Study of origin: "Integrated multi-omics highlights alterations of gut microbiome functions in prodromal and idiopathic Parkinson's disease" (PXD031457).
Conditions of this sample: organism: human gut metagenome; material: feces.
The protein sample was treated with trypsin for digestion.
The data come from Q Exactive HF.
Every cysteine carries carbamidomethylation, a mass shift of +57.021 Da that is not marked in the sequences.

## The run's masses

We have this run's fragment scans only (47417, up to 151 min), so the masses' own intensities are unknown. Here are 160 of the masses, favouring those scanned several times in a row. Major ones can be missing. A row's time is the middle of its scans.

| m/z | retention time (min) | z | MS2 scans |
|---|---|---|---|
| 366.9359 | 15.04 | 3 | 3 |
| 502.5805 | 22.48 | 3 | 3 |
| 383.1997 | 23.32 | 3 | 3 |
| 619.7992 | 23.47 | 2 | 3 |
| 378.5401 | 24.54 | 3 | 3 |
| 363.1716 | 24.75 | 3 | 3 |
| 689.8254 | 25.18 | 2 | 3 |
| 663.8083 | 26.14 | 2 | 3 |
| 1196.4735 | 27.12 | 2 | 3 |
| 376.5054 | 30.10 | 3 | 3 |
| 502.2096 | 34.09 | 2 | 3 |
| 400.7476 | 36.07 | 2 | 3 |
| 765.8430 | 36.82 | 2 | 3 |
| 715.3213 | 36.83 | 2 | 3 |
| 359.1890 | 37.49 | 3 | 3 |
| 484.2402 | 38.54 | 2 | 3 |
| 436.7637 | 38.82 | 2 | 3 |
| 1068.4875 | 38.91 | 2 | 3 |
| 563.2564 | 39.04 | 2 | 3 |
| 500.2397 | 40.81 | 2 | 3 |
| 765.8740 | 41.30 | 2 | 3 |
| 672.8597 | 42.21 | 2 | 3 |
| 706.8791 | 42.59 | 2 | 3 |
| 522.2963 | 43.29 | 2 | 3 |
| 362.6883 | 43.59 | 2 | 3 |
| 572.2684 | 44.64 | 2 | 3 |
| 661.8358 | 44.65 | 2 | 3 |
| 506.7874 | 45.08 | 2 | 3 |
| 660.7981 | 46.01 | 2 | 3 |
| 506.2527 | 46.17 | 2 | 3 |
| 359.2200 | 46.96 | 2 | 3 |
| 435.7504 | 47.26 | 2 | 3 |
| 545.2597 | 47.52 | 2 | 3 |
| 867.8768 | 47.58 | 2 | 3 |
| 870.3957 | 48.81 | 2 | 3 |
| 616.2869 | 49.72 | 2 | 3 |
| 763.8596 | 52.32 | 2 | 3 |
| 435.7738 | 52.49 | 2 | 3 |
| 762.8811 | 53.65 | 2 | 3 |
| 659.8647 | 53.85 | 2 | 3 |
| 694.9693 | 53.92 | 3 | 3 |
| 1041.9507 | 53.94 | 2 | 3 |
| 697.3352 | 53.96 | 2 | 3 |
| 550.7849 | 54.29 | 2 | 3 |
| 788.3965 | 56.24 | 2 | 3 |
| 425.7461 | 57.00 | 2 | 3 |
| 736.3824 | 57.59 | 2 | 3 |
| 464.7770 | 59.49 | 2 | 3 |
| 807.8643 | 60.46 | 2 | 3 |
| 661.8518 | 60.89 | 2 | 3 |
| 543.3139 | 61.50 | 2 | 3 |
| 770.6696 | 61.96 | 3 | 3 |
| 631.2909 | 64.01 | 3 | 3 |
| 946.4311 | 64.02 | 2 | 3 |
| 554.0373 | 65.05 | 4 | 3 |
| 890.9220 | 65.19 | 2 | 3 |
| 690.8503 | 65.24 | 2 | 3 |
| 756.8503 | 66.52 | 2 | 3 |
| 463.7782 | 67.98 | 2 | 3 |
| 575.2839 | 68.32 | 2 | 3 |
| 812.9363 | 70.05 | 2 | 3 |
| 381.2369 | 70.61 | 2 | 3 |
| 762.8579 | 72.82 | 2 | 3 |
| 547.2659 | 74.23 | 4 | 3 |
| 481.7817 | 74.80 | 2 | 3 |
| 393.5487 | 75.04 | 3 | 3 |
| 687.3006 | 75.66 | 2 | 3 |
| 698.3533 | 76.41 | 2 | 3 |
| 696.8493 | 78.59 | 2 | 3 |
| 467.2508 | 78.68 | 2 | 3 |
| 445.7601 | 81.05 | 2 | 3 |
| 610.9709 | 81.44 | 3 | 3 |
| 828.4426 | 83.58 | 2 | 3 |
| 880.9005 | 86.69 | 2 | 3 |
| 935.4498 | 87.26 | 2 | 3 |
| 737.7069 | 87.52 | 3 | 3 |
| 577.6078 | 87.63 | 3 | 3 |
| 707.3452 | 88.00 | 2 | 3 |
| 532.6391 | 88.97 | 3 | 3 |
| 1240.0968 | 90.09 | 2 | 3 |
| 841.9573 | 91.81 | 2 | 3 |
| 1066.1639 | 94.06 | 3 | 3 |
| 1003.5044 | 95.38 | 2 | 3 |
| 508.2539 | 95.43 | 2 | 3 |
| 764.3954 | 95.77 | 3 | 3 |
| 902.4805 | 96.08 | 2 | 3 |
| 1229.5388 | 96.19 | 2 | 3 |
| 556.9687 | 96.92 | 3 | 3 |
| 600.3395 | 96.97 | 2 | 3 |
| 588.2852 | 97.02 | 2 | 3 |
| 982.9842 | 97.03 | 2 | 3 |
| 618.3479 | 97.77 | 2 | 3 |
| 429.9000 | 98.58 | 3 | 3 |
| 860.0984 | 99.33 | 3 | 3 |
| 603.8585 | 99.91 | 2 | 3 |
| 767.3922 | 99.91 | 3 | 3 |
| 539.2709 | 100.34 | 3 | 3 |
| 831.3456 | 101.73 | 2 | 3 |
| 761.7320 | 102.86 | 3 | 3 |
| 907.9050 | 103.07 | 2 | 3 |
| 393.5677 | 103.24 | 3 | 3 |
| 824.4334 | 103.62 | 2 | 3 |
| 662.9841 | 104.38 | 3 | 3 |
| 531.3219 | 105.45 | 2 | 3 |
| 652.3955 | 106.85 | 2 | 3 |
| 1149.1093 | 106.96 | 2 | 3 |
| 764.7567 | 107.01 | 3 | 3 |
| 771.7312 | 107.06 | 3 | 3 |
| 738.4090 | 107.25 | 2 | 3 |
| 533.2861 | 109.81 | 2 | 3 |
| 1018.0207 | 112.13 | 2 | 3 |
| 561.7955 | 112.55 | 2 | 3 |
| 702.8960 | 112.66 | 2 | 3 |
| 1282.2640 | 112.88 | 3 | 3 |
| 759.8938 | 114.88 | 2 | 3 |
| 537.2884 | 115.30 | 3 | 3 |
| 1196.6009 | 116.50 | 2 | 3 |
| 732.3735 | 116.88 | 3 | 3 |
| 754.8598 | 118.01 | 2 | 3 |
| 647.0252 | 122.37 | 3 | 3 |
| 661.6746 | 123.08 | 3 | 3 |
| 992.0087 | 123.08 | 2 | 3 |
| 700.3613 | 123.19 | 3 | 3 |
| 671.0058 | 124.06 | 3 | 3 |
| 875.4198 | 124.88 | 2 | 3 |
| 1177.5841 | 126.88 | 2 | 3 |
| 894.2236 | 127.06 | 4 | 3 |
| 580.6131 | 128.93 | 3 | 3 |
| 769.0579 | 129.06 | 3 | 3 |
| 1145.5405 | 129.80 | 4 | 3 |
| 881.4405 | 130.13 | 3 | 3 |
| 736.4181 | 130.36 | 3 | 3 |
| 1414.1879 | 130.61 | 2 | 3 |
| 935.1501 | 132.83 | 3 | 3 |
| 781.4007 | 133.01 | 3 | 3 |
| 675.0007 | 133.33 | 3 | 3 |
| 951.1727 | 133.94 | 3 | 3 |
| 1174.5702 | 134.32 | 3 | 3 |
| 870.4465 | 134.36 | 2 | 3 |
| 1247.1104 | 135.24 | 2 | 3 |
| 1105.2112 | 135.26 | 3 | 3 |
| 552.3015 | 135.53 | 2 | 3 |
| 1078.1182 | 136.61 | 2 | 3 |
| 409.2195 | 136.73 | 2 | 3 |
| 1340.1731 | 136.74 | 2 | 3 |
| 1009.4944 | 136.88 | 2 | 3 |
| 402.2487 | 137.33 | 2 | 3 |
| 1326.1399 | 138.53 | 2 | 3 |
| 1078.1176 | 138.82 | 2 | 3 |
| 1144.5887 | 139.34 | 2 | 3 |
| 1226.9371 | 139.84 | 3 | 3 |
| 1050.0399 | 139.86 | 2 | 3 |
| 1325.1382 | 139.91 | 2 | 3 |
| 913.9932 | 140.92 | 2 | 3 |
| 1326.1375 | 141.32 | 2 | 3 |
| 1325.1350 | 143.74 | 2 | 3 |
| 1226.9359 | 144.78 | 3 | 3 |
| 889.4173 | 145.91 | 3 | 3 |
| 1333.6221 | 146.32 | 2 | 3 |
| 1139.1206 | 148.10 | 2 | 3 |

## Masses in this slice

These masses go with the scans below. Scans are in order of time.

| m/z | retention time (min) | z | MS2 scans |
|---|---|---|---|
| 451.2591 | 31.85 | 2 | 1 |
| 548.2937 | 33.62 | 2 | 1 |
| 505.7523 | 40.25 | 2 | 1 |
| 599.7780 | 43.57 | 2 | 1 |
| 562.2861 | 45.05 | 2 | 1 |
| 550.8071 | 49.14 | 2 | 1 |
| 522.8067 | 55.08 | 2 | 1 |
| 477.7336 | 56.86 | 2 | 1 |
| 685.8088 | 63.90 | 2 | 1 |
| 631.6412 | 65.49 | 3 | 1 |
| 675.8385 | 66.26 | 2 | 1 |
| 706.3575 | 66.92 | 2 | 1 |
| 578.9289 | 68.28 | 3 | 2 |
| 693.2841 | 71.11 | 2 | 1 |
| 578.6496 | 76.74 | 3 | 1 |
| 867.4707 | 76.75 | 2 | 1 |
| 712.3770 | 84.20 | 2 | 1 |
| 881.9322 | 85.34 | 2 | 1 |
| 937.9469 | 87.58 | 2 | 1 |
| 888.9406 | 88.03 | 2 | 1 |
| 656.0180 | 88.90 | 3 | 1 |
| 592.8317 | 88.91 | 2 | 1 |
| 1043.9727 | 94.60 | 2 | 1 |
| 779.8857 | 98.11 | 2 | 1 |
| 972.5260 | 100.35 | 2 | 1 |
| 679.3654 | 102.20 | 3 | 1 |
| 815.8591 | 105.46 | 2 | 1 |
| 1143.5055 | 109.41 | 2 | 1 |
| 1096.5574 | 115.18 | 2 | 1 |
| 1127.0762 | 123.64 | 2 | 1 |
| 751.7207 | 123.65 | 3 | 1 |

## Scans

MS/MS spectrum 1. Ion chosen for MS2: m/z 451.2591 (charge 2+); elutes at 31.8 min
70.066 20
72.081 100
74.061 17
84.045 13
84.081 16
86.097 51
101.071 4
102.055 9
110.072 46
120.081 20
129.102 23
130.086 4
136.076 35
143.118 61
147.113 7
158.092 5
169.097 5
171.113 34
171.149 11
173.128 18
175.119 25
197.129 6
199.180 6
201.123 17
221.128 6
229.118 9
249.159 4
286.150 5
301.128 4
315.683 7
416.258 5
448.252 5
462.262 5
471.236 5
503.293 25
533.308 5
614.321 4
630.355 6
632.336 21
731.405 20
Peak identities:
72.081,Imm-V
84.045,Imm-E-H2O
86.097,Imm-L/I
101.071,Imm-Q
102.055,Imm-E
143.118,a2
158.092,y1-NH3
171.113,b2
173.128,SI-CO internal
175.119,y1
201.123,SI internal
229.118,VE internal
286.150,y2-NH3
416.258,y3
503.293,y4
614.321,y5-H2O
632.336,y5
731.405,y6
Putative IDs:
#1 AVVESIQR [0.90]

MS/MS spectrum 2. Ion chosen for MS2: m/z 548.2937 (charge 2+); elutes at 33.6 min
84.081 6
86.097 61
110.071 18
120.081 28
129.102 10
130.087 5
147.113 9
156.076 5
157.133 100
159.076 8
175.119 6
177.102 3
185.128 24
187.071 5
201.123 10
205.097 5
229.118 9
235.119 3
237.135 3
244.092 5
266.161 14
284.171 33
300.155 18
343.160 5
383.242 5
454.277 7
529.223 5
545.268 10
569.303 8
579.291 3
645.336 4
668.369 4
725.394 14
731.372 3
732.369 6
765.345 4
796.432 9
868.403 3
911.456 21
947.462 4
Peak identities:
84.081,Imm-K-NH3
86.097,Imm-L/I
110.071,Imm-H
129.102,y1-H2O
130.087,y1-NH3
147.113,y1
157.133,a2
159.076,DA-CO internal
185.128,b2
187.071,DA internal
201.123,ID-CO internal
229.118,ID internal
237.135,VH internal
244.092,DAG internal
266.161,y2-H2O
284.171,y2
300.155,b3
343.160,DAGV internal
383.242,y3
454.277,y4
569.303,y5
668.369,y6
725.394,y7
796.432,y8
911.456,y9
Putative IDs:
#1 AIDAGVDAVHK [0.99]

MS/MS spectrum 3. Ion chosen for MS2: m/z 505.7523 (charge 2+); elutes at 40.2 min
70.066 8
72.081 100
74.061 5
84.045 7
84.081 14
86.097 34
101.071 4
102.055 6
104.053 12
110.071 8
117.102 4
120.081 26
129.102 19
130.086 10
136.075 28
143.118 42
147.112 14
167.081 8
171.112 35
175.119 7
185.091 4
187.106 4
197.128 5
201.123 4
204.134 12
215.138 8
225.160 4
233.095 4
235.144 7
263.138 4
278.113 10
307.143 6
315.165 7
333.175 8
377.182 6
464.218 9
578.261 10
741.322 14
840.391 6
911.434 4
Peak identities:
72.081,Imm-V
84.045,Imm-E-H2O
84.081,Imm-K-NH3
102.055,Imm-E
104.053,Imm-M
129.102,y1-H2O
130.086,y1-NH3
136.075,Imm-Y
143.118,a2
147.112,y1
171.112,b2
187.106,y2-NH3
204.134,y2
235.144,VY-CO internal
263.138,VY internal
278.113,YN internal
315.165,y3-H2O
333.175,y3
377.182,VYN internal
464.218,y4
578.261,y5
741.322,y6
840.391,y7
911.434,y8
Putative IDs:
#1 VAVYNMEGK [0.99]

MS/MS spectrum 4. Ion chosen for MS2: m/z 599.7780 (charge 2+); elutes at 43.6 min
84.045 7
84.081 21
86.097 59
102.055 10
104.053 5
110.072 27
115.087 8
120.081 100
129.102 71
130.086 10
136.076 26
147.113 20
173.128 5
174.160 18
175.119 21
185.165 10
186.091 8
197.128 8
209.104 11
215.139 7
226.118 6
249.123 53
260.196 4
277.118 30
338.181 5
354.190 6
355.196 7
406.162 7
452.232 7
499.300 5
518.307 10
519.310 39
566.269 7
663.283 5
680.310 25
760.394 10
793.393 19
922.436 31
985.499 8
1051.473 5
Peak identities:
84.045,Imm-E-H2O
86.097,Imm-L/I
102.055,Imm-E
120.081,Imm-F
136.076,Imm-Y
175.119,y1
249.123,a2
277.118,b2
338.181,y2
406.162,b3
452.232,y3
566.269,y4
663.283,y5-NH3
680.310,y5
793.393,y6
922.436,y7
1051.473,y8
Putative IDs:
#1 FEEINNNYR [0.99]

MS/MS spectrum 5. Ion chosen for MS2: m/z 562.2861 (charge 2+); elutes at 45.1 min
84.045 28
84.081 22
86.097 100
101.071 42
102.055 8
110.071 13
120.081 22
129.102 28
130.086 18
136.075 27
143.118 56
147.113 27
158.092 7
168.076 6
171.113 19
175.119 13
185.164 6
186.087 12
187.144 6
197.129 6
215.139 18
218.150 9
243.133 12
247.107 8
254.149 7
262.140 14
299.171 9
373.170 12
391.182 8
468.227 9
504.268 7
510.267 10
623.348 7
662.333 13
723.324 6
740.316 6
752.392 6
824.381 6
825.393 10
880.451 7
Peak identities:
84.045,Imm-E-H2O
84.081,Imm-K-NH3
86.097,Imm-L/I
101.071,Imm-Q
102.055,Imm-E
129.102,y1-H2O
130.086,y1-NH3
136.075,Imm-Y
143.118,a2
147.113,y1
171.113,b2
187.144,TI-CO internal
197.129,TI-H2O internal
215.139,TI internal
243.133,IE internal
262.140,y2
299.171,b3
373.170,y3-H2O
391.182,y3
468.227,y8-H2O^2+
504.268,y4
662.333,y6
825.393,y7
Putative IDs:
#1 GIQYGTIEDK [0.99]

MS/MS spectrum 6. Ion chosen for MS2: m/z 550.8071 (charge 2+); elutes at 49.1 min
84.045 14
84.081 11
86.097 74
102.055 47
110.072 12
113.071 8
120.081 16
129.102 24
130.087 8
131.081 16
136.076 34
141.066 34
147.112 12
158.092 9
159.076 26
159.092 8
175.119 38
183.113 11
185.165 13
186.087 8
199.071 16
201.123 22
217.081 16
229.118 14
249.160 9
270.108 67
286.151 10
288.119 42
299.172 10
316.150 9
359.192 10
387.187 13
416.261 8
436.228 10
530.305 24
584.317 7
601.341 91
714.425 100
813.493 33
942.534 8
Peak identities:
84.045,Imm-E-H2O
86.097,Imm-L/I
102.055,Imm-E
131.081,a2
141.066,b2-H2O
158.092,y1-NH3
159.076,b2
175.119,y1
186.087,AN internal
199.071,SE-H2O internal
201.123,EV-CO internal
217.081,SE internal
229.118,EV internal
270.108,b3-H2O
286.151,y2-NH3
288.119,b3
299.172,IAN internal
316.150,SEV internal
359.192,a4
387.187,b4
416.261,y3
530.305,y4
584.317,y5-NH3
601.341,y5
714.425,y6
813.493,y7
942.534,y8
Putative IDs:
#1 ASEVIANLQR [0.99]

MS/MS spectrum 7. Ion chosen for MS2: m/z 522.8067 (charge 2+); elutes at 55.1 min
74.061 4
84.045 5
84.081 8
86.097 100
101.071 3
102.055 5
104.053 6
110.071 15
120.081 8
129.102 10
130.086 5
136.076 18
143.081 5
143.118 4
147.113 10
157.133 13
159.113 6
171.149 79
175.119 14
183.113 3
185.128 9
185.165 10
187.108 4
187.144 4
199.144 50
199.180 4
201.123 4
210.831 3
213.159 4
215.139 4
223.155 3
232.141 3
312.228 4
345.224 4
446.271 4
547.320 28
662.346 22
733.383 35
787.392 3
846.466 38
Peak identities:
74.061,Imm-T
86.097,Imm-L/I
157.133,IA-CO internal
171.149,a2
175.119,y1
185.128,IA internal
185.165,VI-CO internal
187.144,TI-CO internal
199.144,b2
213.159,VI internal
215.139,TI internal
232.141,y2
312.228,b3
345.224,y3
446.271,y4
547.320,y5
662.346,y6
733.383,y7
846.466,y8
Putative IDs:
#1 VVIADTTIGR [0.99]

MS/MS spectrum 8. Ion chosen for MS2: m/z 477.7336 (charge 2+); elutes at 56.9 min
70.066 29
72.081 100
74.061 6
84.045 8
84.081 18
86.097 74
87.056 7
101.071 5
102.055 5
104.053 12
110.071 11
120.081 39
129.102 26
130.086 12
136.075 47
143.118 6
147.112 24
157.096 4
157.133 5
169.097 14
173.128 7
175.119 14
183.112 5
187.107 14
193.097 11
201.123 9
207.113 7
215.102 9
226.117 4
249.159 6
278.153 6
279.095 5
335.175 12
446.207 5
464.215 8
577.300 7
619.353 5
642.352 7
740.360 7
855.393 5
Peak identities:
72.081,Imm-V
84.045,Imm-E-H2O
84.081,Imm-K-NH3
86.097,Imm-L/I
102.055,Imm-E
104.053,Imm-M
129.102,y1-H2O
130.086,y1-NH3
136.075,Imm-Y
147.112,y1
187.107,a2
215.102,b2
278.153,y2
279.095,DY internal
335.175,y3
446.207,y4-H2O
464.215,y4
577.300,y5
740.360,y6
855.393,y7
Putative IDs:
#1 VDYLEGMK [0.99]

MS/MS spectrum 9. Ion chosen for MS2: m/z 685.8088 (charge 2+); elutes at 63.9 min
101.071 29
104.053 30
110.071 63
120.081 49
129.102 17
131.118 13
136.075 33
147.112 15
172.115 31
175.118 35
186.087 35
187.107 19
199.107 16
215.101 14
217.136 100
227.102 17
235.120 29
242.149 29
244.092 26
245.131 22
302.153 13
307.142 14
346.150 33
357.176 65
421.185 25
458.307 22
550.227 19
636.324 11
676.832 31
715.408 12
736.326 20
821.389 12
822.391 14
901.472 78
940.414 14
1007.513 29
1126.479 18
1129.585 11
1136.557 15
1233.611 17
Peak identities:
104.053,Imm-M
120.081,Imm-F
129.102,y1-H2O
147.112,y1
217.136,a2
244.092,GEG internal
245.131,b2
302.153,b3
307.142,y2
357.176,LGEG internal
421.185,y3
550.227,y4
736.326,y6
821.389,b8
940.414,y8
1126.479,y10
Putative IDs:
#1 MLGEGFSVENCK [0.99]

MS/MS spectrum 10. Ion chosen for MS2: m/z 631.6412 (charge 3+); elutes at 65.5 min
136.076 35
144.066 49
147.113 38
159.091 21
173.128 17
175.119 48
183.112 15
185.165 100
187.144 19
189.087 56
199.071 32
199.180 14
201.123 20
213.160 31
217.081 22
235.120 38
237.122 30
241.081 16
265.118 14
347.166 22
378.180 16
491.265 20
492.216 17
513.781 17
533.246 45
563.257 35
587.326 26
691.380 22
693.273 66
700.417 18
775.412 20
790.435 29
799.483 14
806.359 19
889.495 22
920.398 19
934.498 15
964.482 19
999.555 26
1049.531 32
Peak identities:
159.091,Imm-W
175.119,y1
185.165,a2
213.160,b2
347.166,y3
492.216,PHQE internal
533.246,y4
563.257,PHQEA internal
693.273,y5
775.412,b7
806.359,y6
920.398,y7
Putative IDs:
#1 LVPHQEAPTNICWGDR [0.99]

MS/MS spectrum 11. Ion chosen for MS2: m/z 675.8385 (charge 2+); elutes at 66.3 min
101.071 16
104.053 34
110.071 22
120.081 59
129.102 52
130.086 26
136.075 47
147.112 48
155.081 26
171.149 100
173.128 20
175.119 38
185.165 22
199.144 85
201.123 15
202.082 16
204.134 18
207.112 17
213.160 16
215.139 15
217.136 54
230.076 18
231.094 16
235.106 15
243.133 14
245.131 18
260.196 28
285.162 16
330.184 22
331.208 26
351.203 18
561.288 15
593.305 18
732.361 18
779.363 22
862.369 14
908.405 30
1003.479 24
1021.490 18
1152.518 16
Peak identities:
101.071,Imm-Q
104.053,Imm-M
120.081,Imm-F
129.102,y1-H2O
130.086,y1-NH3
147.112,y1
171.149,a2
199.144,b2
202.082,DN-CO internal
204.134,y2
215.139,LE-CO internal
217.136,ML-CO internal
230.076,DN internal
243.133,LE internal
245.131,ML internal
330.184,b3
351.203,y3
593.305,y5
779.363,y7
908.405,y8
1003.479,y9-H2O
1021.490,y9
1152.518,y10
Putative IDs:
#1 VVMLEADNQFGK [0.99]

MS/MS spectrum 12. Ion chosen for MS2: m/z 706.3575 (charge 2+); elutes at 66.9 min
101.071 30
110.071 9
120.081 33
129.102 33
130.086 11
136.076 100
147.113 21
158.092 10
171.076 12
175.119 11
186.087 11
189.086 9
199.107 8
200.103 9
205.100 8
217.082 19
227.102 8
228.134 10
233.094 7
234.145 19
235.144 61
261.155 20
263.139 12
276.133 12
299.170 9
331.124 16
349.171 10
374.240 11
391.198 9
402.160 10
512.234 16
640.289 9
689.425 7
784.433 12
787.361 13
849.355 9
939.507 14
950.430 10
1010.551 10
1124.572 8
Peak identities:
101.071,Imm-Q
136.076,Imm-Y
189.086,a2
217.082,b2
331.124,b3
402.160,b4
689.425,y6
939.507,y8
1010.551,y9
Putative IDs:
#1 TDNAASYTSLLKQ [0.85]

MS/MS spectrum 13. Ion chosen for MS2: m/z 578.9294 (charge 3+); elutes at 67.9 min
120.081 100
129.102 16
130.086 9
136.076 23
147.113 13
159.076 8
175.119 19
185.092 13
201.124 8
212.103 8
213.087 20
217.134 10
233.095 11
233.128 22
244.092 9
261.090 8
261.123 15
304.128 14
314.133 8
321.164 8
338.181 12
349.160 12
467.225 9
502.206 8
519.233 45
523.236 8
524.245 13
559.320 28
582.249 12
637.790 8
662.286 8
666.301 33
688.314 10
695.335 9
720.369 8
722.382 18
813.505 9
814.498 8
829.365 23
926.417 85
Peak identities:
120.081,Imm-F
136.076,Imm-Y
175.119,y1
185.092,PS internal
212.103,PN internal
213.087,PD internal
217.134,a2
233.128,PY-CO internal
261.123,PY internal
314.133,PDT internal
349.160,PNH internal
502.206,y4-NH3
519.233,y4
523.236,y8-H2O^2+
637.790,y10^2+
662.286,PDTPNH internal
666.301,y5
688.314,y11^2+
829.365,y6
926.417,y7
Putative IDs:
#1 FPDTPNHPYFPSCR [0.99]

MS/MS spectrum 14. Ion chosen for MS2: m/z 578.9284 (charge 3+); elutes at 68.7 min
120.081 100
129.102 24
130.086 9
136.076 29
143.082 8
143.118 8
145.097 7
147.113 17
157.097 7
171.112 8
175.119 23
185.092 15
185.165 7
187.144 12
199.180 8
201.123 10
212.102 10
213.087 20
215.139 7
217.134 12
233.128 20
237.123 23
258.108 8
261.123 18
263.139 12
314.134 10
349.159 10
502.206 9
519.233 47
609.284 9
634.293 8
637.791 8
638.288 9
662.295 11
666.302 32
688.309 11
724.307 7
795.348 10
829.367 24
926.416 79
Same precursor as scan 13. The peaks in common include scan 13's y1, y4, y5, y6, y7, y10^2+ and y11^2+.
Peak identities:
120.081,Imm-F
136.076,Imm-Y
157.097,PS-CO internal
175.119,y1
185.092,PS internal
212.102,PN internal
213.087,PD internal
217.134,a2
233.128,PY-CO internal
261.123,PY internal
314.134,PDT internal
349.159,PNH internal
502.206,y4-NH3
519.233,y4
637.791,y10^2+
638.288,y10^2+ isotope
666.302,y5
688.309,y11^2+
829.367,y6
926.416,y7
Putative IDs:
#1 FPDTPNHPYFPSCR [0.99]

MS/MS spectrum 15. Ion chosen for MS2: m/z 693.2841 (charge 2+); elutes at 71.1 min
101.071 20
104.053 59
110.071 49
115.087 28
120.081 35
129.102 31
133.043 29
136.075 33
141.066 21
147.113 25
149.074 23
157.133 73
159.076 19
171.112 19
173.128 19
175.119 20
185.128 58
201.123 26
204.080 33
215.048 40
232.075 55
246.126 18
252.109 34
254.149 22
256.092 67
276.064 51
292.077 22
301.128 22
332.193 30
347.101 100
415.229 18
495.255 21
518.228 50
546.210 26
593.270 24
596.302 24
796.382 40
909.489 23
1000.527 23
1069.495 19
Peak identities:
104.053,Imm-M
110.071,Imm-H
120.081,Imm-F
133.043,Imm-C(cam)
136.075,Imm-Y
204.080,a2
232.075,b2
347.101,b3
518.228,y4
546.210,MYHN internal
Putative IDs:
#1 ACDLGGMYHNTF [0.50]

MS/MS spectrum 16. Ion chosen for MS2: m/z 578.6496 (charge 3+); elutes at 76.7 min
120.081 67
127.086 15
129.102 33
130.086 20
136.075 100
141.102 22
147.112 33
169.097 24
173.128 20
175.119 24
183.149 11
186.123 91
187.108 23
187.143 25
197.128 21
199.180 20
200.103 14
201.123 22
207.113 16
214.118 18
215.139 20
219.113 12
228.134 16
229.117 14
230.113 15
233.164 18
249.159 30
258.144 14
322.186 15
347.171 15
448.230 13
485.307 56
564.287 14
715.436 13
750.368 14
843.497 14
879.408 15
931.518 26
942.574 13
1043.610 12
Peak identities:
120.081,Imm-F
129.102,y1-H2O
130.086,y1-NH3
147.112,y1
186.123,a2
214.118,b2
258.144,y2-NH3
347.171,QAF internal
485.307,y4
Putative IDs:
#1 NVQAFIEGPGHVPLQK [0.60]

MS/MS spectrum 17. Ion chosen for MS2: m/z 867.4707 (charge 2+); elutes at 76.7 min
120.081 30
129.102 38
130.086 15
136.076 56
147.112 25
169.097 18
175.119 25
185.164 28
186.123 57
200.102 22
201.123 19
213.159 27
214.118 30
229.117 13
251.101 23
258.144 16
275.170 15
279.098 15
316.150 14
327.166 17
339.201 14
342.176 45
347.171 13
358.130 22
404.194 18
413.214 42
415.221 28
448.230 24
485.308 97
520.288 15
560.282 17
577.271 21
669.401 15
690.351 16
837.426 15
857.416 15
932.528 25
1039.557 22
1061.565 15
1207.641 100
Peak identities:
120.081,Imm-F
129.102,y1-H2O
130.086,y1-NH3
147.112,y1
186.123,a2
214.118,b2
258.144,y2-NH3
275.170,y2
339.201,PLQ internal
342.176,b3
347.171,QAF internal
413.214,b4
485.308,y4
560.282,b5
932.528,y9
1061.565,y10
Putative IDs:
#1 NVQAFIEGPGHVPLQK [0.99]

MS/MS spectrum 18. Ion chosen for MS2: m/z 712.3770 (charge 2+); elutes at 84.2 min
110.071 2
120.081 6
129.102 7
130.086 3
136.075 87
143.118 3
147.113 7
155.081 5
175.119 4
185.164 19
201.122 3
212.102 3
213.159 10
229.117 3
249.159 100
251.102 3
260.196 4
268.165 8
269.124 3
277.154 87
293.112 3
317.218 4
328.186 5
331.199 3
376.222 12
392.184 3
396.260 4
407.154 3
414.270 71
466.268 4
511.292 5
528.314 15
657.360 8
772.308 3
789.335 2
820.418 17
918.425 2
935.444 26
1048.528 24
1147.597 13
Peak identities:
129.102,y1-H2O
130.086,y1-NH3
136.075,Imm-Y
147.113,y1
155.081,PG internal
185.164,LV-CO internal
201.122,LD-CO internal
212.102,NP internal
213.159,LV internal
229.117,LD internal
249.159,a2
260.196,y2
268.165,PGL internal
269.124,NPG internal
277.154,b2
293.112,YE internal
317.218,y3
328.186,VLD internal
376.222,b3
392.184,LDY internal
396.260,y4-H2O
407.154,YEN internal
414.270,y4
511.292,y5-NH3
528.314,y5
657.360,y6
820.418,y7
918.425,y8-NH3
935.444,y8
1048.528,y9
1147.597,y10
Putative IDs:
#1 YLVLDYENPGLK [0.99]

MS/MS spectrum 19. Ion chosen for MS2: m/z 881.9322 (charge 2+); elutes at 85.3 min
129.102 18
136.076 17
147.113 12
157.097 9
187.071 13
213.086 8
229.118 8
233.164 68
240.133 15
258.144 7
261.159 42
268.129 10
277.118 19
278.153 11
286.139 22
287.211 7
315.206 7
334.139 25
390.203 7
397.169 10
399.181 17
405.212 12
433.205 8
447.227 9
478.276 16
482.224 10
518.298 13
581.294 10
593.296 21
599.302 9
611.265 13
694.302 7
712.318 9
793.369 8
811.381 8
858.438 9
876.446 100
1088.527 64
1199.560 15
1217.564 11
Peak identities:
129.102,y1-H2O
147.113,y1
157.097,GV internal
187.071,EG internal
213.086,PD internal
229.118,VE internal
233.164,a2
261.159,b2
268.129,EGV-H2O internal
277.118,FE internal
278.153,y2
286.139,EGV internal
334.139,FEG internal
390.203,b3
397.169,PDPS internal
433.205,FEGV internal
447.227,b4
593.296,y5
599.302,PSVDTV internal
611.265,PDPSVD internal
858.438,y8-H2O
876.446,y8
1088.527,y10
1199.560,y11-H2O
1217.564,y11
Putative IDs:
#1 LFEGVEPDPSVDTVMK [0.99]

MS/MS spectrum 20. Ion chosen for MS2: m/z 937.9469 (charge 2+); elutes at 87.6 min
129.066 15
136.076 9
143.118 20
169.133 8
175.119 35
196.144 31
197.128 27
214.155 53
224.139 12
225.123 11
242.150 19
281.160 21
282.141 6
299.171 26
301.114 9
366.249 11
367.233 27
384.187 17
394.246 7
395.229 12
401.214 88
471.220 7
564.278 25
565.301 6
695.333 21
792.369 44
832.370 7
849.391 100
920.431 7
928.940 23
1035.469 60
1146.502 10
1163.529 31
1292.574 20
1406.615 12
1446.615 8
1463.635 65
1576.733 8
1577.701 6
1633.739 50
Peak identities:
136.076,Imm-Y
175.119,y1
214.155,a2
224.139,b2-H2O
225.123,b2-NH3
242.150,b2
281.160,b3-H2O
282.141,b3-NH3
299.171,b3
301.114,GNE internal
384.187,y3-NH3
394.246,b4-H2O
395.229,b4-NH3
401.214,y3
564.278,y4
695.333,b7-NH3
792.369,y6
832.370,y7-NH3
849.391,y7
928.940,precursor-H2O^2+
1035.469,y8
1146.502,y9-NH3
1163.529,y9
1292.574,y10
1406.615,y11
1446.615,y12-NH3
1463.635,y12
1576.733,y13
1633.739,y14
Putative IDs:
#1 QIGIGNEQWGPMYPER [0.99]

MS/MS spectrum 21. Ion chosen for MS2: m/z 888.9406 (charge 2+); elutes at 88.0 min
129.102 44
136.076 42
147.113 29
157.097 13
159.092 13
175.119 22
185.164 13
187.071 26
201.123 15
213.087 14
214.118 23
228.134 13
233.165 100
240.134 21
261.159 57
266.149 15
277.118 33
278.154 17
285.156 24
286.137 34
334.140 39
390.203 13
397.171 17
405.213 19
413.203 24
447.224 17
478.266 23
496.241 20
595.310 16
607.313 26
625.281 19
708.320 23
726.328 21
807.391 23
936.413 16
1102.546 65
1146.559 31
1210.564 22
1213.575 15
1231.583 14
Peak identities: no ion series assigned
Putative IDs: not identified

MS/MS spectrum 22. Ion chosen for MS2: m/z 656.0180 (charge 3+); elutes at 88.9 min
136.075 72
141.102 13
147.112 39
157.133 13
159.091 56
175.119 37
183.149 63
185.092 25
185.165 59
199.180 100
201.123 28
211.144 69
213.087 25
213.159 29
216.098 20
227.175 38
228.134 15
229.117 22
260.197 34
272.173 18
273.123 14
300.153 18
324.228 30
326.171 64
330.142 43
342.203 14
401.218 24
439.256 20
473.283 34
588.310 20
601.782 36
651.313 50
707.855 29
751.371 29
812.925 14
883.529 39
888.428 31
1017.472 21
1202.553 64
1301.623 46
Peak identities:
136.075,Imm-Y
175.119,y1
183.149,PL-CO internal
185.092,DP-CO internal
185.165,IV-CO internal
199.180,a2
201.123,LD-CO internal
211.144,PL internal
213.087,DP internal
213.159,IV internal
227.175,b2
229.117,LD internal
324.228,PLI internal
326.171,LDP internal
342.203,b3
439.256,b4
473.283,y4
588.310,y5
601.782,y10^2+
651.313,y11^2+
707.855,y12^2+
751.371,y6
812.925,y14^2+
888.428,y7
1017.472,y8
1202.553,y10
1301.623,y11
Putative IDs:
#1 ILDPLIVGQEHYDVAQR [0.99]

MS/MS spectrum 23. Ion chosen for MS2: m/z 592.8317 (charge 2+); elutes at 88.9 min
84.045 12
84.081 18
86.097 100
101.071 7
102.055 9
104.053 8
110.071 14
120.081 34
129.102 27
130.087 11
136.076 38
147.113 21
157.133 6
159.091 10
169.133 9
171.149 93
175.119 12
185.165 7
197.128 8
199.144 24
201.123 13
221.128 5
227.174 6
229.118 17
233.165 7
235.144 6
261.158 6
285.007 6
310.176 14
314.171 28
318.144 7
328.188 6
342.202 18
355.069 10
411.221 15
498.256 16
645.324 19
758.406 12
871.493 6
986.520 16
Peak identities:
84.081,Imm-K-NH3
86.097,Imm-L/I
120.081,Imm-F
129.102,y1-H2O
130.087,y1-NH3
136.076,Imm-Y
147.113,y1
171.149,a2
199.144,b2
201.123,DL-CO internal
227.174,LI internal
229.118,DL internal
233.165,IF-CO internal
261.158,IF internal
310.176,y2
314.171,b3
328.188,VDL internal
342.202,DLI internal
411.221,y3
498.256,y4
645.324,y5
758.406,y6
871.493,y7
986.520,y8
Putative IDs:
#1 VVDLIFSTYK [0.99]

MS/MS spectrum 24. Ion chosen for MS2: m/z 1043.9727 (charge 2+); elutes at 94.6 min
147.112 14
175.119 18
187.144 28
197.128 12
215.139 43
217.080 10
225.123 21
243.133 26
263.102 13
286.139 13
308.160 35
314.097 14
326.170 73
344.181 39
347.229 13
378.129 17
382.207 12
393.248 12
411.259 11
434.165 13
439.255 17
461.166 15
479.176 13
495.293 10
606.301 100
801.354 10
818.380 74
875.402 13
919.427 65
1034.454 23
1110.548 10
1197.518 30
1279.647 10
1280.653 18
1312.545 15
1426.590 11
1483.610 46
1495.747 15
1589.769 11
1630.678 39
Peak identities:
175.119,y1
215.139,a2
217.080,DT internal
225.123,b2-H2O
243.133,b2
326.170,b3-H2O
344.181,b3
434.165,FGND internal
439.255,b4-H2O
606.301,y5
801.354,y7-NH3
818.380,y7
919.427,y8
1034.454,y9
1197.518,y10
1312.545,y11
1426.590,y12
1483.610,y13
1630.678,y14
Putative IDs:
#1 ELTIFGNDYDTPDGTCIR [0.99]

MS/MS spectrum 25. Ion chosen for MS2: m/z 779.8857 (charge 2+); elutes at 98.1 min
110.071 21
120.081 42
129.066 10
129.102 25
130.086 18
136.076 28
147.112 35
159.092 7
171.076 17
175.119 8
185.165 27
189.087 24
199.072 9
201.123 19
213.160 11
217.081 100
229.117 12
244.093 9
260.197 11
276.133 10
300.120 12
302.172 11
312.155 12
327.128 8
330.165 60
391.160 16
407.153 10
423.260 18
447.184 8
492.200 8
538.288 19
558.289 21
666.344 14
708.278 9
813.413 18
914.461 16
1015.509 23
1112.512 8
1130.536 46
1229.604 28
Peak identities:
120.081,Imm-F
129.102,y1-H2O
130.086,y1-NH3
136.076,Imm-Y
147.112,y1
185.165,IV-CO internal
189.087,a2
199.072,b2-H2O
201.123,DI-CO internal
213.160,IV internal
217.081,b2
229.117,DI internal
244.093,QD internal
260.197,y2
276.133,FQ internal
302.172,a3
312.155,b3-H2O
330.165,b3
391.160,FQD internal
407.153,QDY internal
423.260,y3
538.288,y4
666.344,y5
813.413,y6
914.461,y7
1015.509,y8
1130.536,y9
1229.604,y10
Putative IDs:
#1 TDIVDTTFQDYIK [0.99]

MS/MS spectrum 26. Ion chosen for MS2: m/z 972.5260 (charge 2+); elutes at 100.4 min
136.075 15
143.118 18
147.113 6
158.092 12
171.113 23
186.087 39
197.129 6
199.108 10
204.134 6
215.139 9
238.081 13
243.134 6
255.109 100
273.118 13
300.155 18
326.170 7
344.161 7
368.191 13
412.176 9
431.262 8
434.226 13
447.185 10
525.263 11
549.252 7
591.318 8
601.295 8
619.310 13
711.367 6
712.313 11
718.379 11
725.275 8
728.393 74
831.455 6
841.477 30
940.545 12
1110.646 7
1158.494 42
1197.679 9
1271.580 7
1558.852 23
Peak identities:
136.075,Imm-Y
143.118,GL-CO internal
147.113,y1
158.092,a2
171.113,GL internal
186.087,b2
199.108,PT internal
204.134,y2
255.109,b3-H2O
273.118,b3
368.191,b4-H2O
431.262,y4
525.263,PAENL internal
619.310,PTYSGL internal
711.367,y7-NH3
728.393,y7
841.477,y8
940.545,y9
1110.646,y11
1197.679,y12
1558.852,y15
Putative IDs:
#1 NASIPTYSGLVLPAENLGK [0.99]

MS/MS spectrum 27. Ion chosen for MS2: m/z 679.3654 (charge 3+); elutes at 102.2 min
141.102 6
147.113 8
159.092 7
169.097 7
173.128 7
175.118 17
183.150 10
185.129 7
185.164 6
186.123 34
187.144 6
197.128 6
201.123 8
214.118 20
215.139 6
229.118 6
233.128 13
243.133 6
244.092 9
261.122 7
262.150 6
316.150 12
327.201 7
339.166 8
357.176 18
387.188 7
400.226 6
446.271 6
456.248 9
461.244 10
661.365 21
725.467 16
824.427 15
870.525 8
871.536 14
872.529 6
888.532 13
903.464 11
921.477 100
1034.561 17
Peak identities:
173.128,LS-CO internal
175.118,y1
185.129,AL internal
186.123,a2
201.123,LS internal
214.118,b2
233.128,YP-CO internal
261.122,YP internal
262.150,y2
327.201,b3
357.176,PSTA internal
446.271,y4
456.248,PSTAV internal
461.244,y8^2+
661.365,y6
824.427,y7
903.464,b9
921.477,y8
1034.561,y9
Putative IDs:
#1 NVLGYPSTAVLPYSQALSR [0.99]

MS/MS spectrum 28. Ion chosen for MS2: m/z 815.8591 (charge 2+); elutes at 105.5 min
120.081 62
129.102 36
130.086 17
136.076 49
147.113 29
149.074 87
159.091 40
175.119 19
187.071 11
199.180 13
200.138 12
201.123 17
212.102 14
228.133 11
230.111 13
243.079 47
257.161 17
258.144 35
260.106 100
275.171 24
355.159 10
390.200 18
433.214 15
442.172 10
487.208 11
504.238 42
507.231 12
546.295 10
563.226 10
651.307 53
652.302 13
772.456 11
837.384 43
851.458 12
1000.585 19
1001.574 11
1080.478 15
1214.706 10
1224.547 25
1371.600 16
Peak identities:
120.081,Imm-F
129.102,y1-H2O
130.086,y1-NH3
147.113,y1
159.091,Imm-W
243.079,b2-NH3
257.161,y2-H2O
258.144,y2-NH3
260.106,b2
275.171,y2
390.200,y3
487.208,y4-NH3
504.238,y4
563.226,WFND internal
651.307,y5
837.384,y6
1080.478,y8
1224.547,y10
1371.600,y11
Putative IDs:
#1 MQFGSGWWFNDQK [0.99]

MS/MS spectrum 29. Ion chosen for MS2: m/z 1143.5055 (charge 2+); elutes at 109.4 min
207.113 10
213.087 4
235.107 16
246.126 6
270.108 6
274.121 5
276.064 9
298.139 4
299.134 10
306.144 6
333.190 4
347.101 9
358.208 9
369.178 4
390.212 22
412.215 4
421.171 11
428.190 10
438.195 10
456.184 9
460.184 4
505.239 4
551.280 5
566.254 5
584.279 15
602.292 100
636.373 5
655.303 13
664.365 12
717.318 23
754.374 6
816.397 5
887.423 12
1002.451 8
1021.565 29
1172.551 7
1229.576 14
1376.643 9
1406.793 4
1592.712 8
Peak identities:
207.113,a2
213.087,DP internal
235.107,b2
246.126,CL-CO internal
270.108,PDG internal
274.121,CL internal
276.064,N[Deamidated]C internal
306.144,b3
333.190,y2
347.101,AN[Deamidated]C internal
390.212,y3
421.171,b4
456.184,PDGW internal
460.184,AN[Deamidated]CL internal
505.239,y4
584.279,y5-H2O
602.292,y5
717.318,y6
887.423,y8
1002.451,y9
1172.551,y11
1229.576,y12
1376.643,y13
1592.712,y15
Putative IDs:
#1 YAAN[Deamidated]CLSEFGGLDAVDPDGWK [0.99]

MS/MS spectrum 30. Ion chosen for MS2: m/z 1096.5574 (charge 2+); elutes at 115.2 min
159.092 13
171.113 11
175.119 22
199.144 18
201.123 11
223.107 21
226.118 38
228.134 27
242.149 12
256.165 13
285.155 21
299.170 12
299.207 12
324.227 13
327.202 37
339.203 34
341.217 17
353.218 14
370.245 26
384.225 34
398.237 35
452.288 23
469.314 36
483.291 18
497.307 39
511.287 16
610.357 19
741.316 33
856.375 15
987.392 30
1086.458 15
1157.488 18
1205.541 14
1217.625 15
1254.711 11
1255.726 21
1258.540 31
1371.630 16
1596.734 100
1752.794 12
Peak identities:
199.144,b2
201.123,y2-NH3
228.134,VAG internal
242.149,AGI internal
299.170,AGIG internal
299.207,a4
327.202,b4
339.203,PQI internal
341.217,VAGI internal
469.314,a6
497.307,b6
511.287,PQITA internal
610.357,PQITAV internal
741.316,y6
987.392,y8
1086.458,y9
1157.488,y10
1258.540,y11
1371.630,y12
1596.734,y14
Putative IDs:
#1 VVAGIGVPQITAVMDCYEAAK [0.98]

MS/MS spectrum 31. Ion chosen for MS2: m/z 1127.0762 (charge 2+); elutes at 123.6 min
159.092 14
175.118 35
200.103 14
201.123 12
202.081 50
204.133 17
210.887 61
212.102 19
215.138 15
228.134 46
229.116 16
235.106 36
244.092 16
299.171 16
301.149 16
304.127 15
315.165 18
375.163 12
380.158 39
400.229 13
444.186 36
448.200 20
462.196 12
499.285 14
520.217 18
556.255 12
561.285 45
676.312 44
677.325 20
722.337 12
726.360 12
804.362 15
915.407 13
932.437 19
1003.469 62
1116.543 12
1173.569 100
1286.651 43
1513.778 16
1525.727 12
Peak identities:
200.103,AQ internal
201.123,DL-CO internal
204.133,y2
228.134,LN internal
229.116,DL internal
235.106,b2
244.092,QD internal
299.171,ALN internal
315.165,y3-H2O
380.158,b3-H2O
448.200,y4
561.285,y5
676.312,y6
804.362,y7
915.407,y8-NH3
1003.469,y9
1116.543,y10
1173.569,y11
1286.651,y12
1513.778,y14
Putative IDs:
#1 FSYASALNLLGLAQQDLDEGK [0.99]

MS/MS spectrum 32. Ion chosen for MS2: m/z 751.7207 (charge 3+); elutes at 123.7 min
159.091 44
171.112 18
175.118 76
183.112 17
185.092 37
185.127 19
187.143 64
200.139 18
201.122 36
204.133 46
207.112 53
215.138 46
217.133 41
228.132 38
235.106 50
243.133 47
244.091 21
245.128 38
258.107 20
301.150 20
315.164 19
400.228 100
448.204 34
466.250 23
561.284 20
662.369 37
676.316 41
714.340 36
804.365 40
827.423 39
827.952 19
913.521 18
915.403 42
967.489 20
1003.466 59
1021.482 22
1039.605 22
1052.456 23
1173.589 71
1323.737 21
Same neutral mass as scan 31, in a different charge state and at about the same time. The peaks in common include scan 31's b2, y2, y4, y5, y6, y7, y9 and y11.
Peak identities:
204.133,y2
207.112,a2
235.106,b2
315.164,y3-H2O
448.204,y4
561.284,y5
676.316,y6
804.365,y7
915.403,y8-NH3
967.489,b9
1003.466,y9
1173.589,y11
Putative IDs:
#1 FSYASALNLLGLAQQDLDEGK [0.90]

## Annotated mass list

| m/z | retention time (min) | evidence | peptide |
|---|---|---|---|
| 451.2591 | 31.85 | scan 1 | AVVESIQR |
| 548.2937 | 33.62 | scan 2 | AIDAGVDAVHK |
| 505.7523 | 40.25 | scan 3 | VAVYNMEGK |
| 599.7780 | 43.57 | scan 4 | FEEINNNYR |
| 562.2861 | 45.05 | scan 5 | GIQYGTIEDK |
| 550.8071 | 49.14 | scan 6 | ASEVIANLQR |
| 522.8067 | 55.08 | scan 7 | VVIADTTIGR |
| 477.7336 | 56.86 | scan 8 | VDYLEGMK |
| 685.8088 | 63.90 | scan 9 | MLGEGFSVENCK |
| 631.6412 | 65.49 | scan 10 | LVPHQEAPTNICWGDR |
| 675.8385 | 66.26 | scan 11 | VVMLEADNQFGK |
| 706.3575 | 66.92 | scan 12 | TDNAASYTSLLKQ |
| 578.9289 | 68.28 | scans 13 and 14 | FPDTPNHPYFPSCR |
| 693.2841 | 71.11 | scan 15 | ACDLGGMYHNTF (only a guess) |
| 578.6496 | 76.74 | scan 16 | NVQAFIEGPGHVPLQK (uncertain) |
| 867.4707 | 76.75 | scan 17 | NVQAFIEGPGHVPLQK |
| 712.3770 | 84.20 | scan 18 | YLVLDYENPGLK |
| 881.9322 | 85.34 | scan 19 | LFEGVEPDPSVDTVMK |
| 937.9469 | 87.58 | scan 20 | QIGIGNEQWGPMYPER |
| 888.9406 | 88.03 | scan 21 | unknown |
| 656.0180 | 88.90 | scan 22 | ILDPLIVGQEHYDVAQR |
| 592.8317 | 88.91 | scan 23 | VVDLIFSTYK |
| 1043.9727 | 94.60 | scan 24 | ELTIFGNDYDTPDGTCIR |
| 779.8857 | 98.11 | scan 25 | TDIVDTTFQDYIK |
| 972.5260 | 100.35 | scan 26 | NASIPTYSGLVLPAENLGK |
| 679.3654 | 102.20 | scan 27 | NVLGYPSTAVLPYSQALSR |
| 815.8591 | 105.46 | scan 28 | MQFGSGWWFNDQK |
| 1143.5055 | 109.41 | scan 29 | YAAN[Deamidated]CLSEFGGLDAVDPDGWK |
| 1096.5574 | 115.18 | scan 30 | VVAGIGVPQITAVMDCYEAAK |
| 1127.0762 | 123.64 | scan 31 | FSYASALNLLGLAQQDLDEGK |
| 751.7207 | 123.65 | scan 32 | FSYASALNLLGLAQQDLDEGK |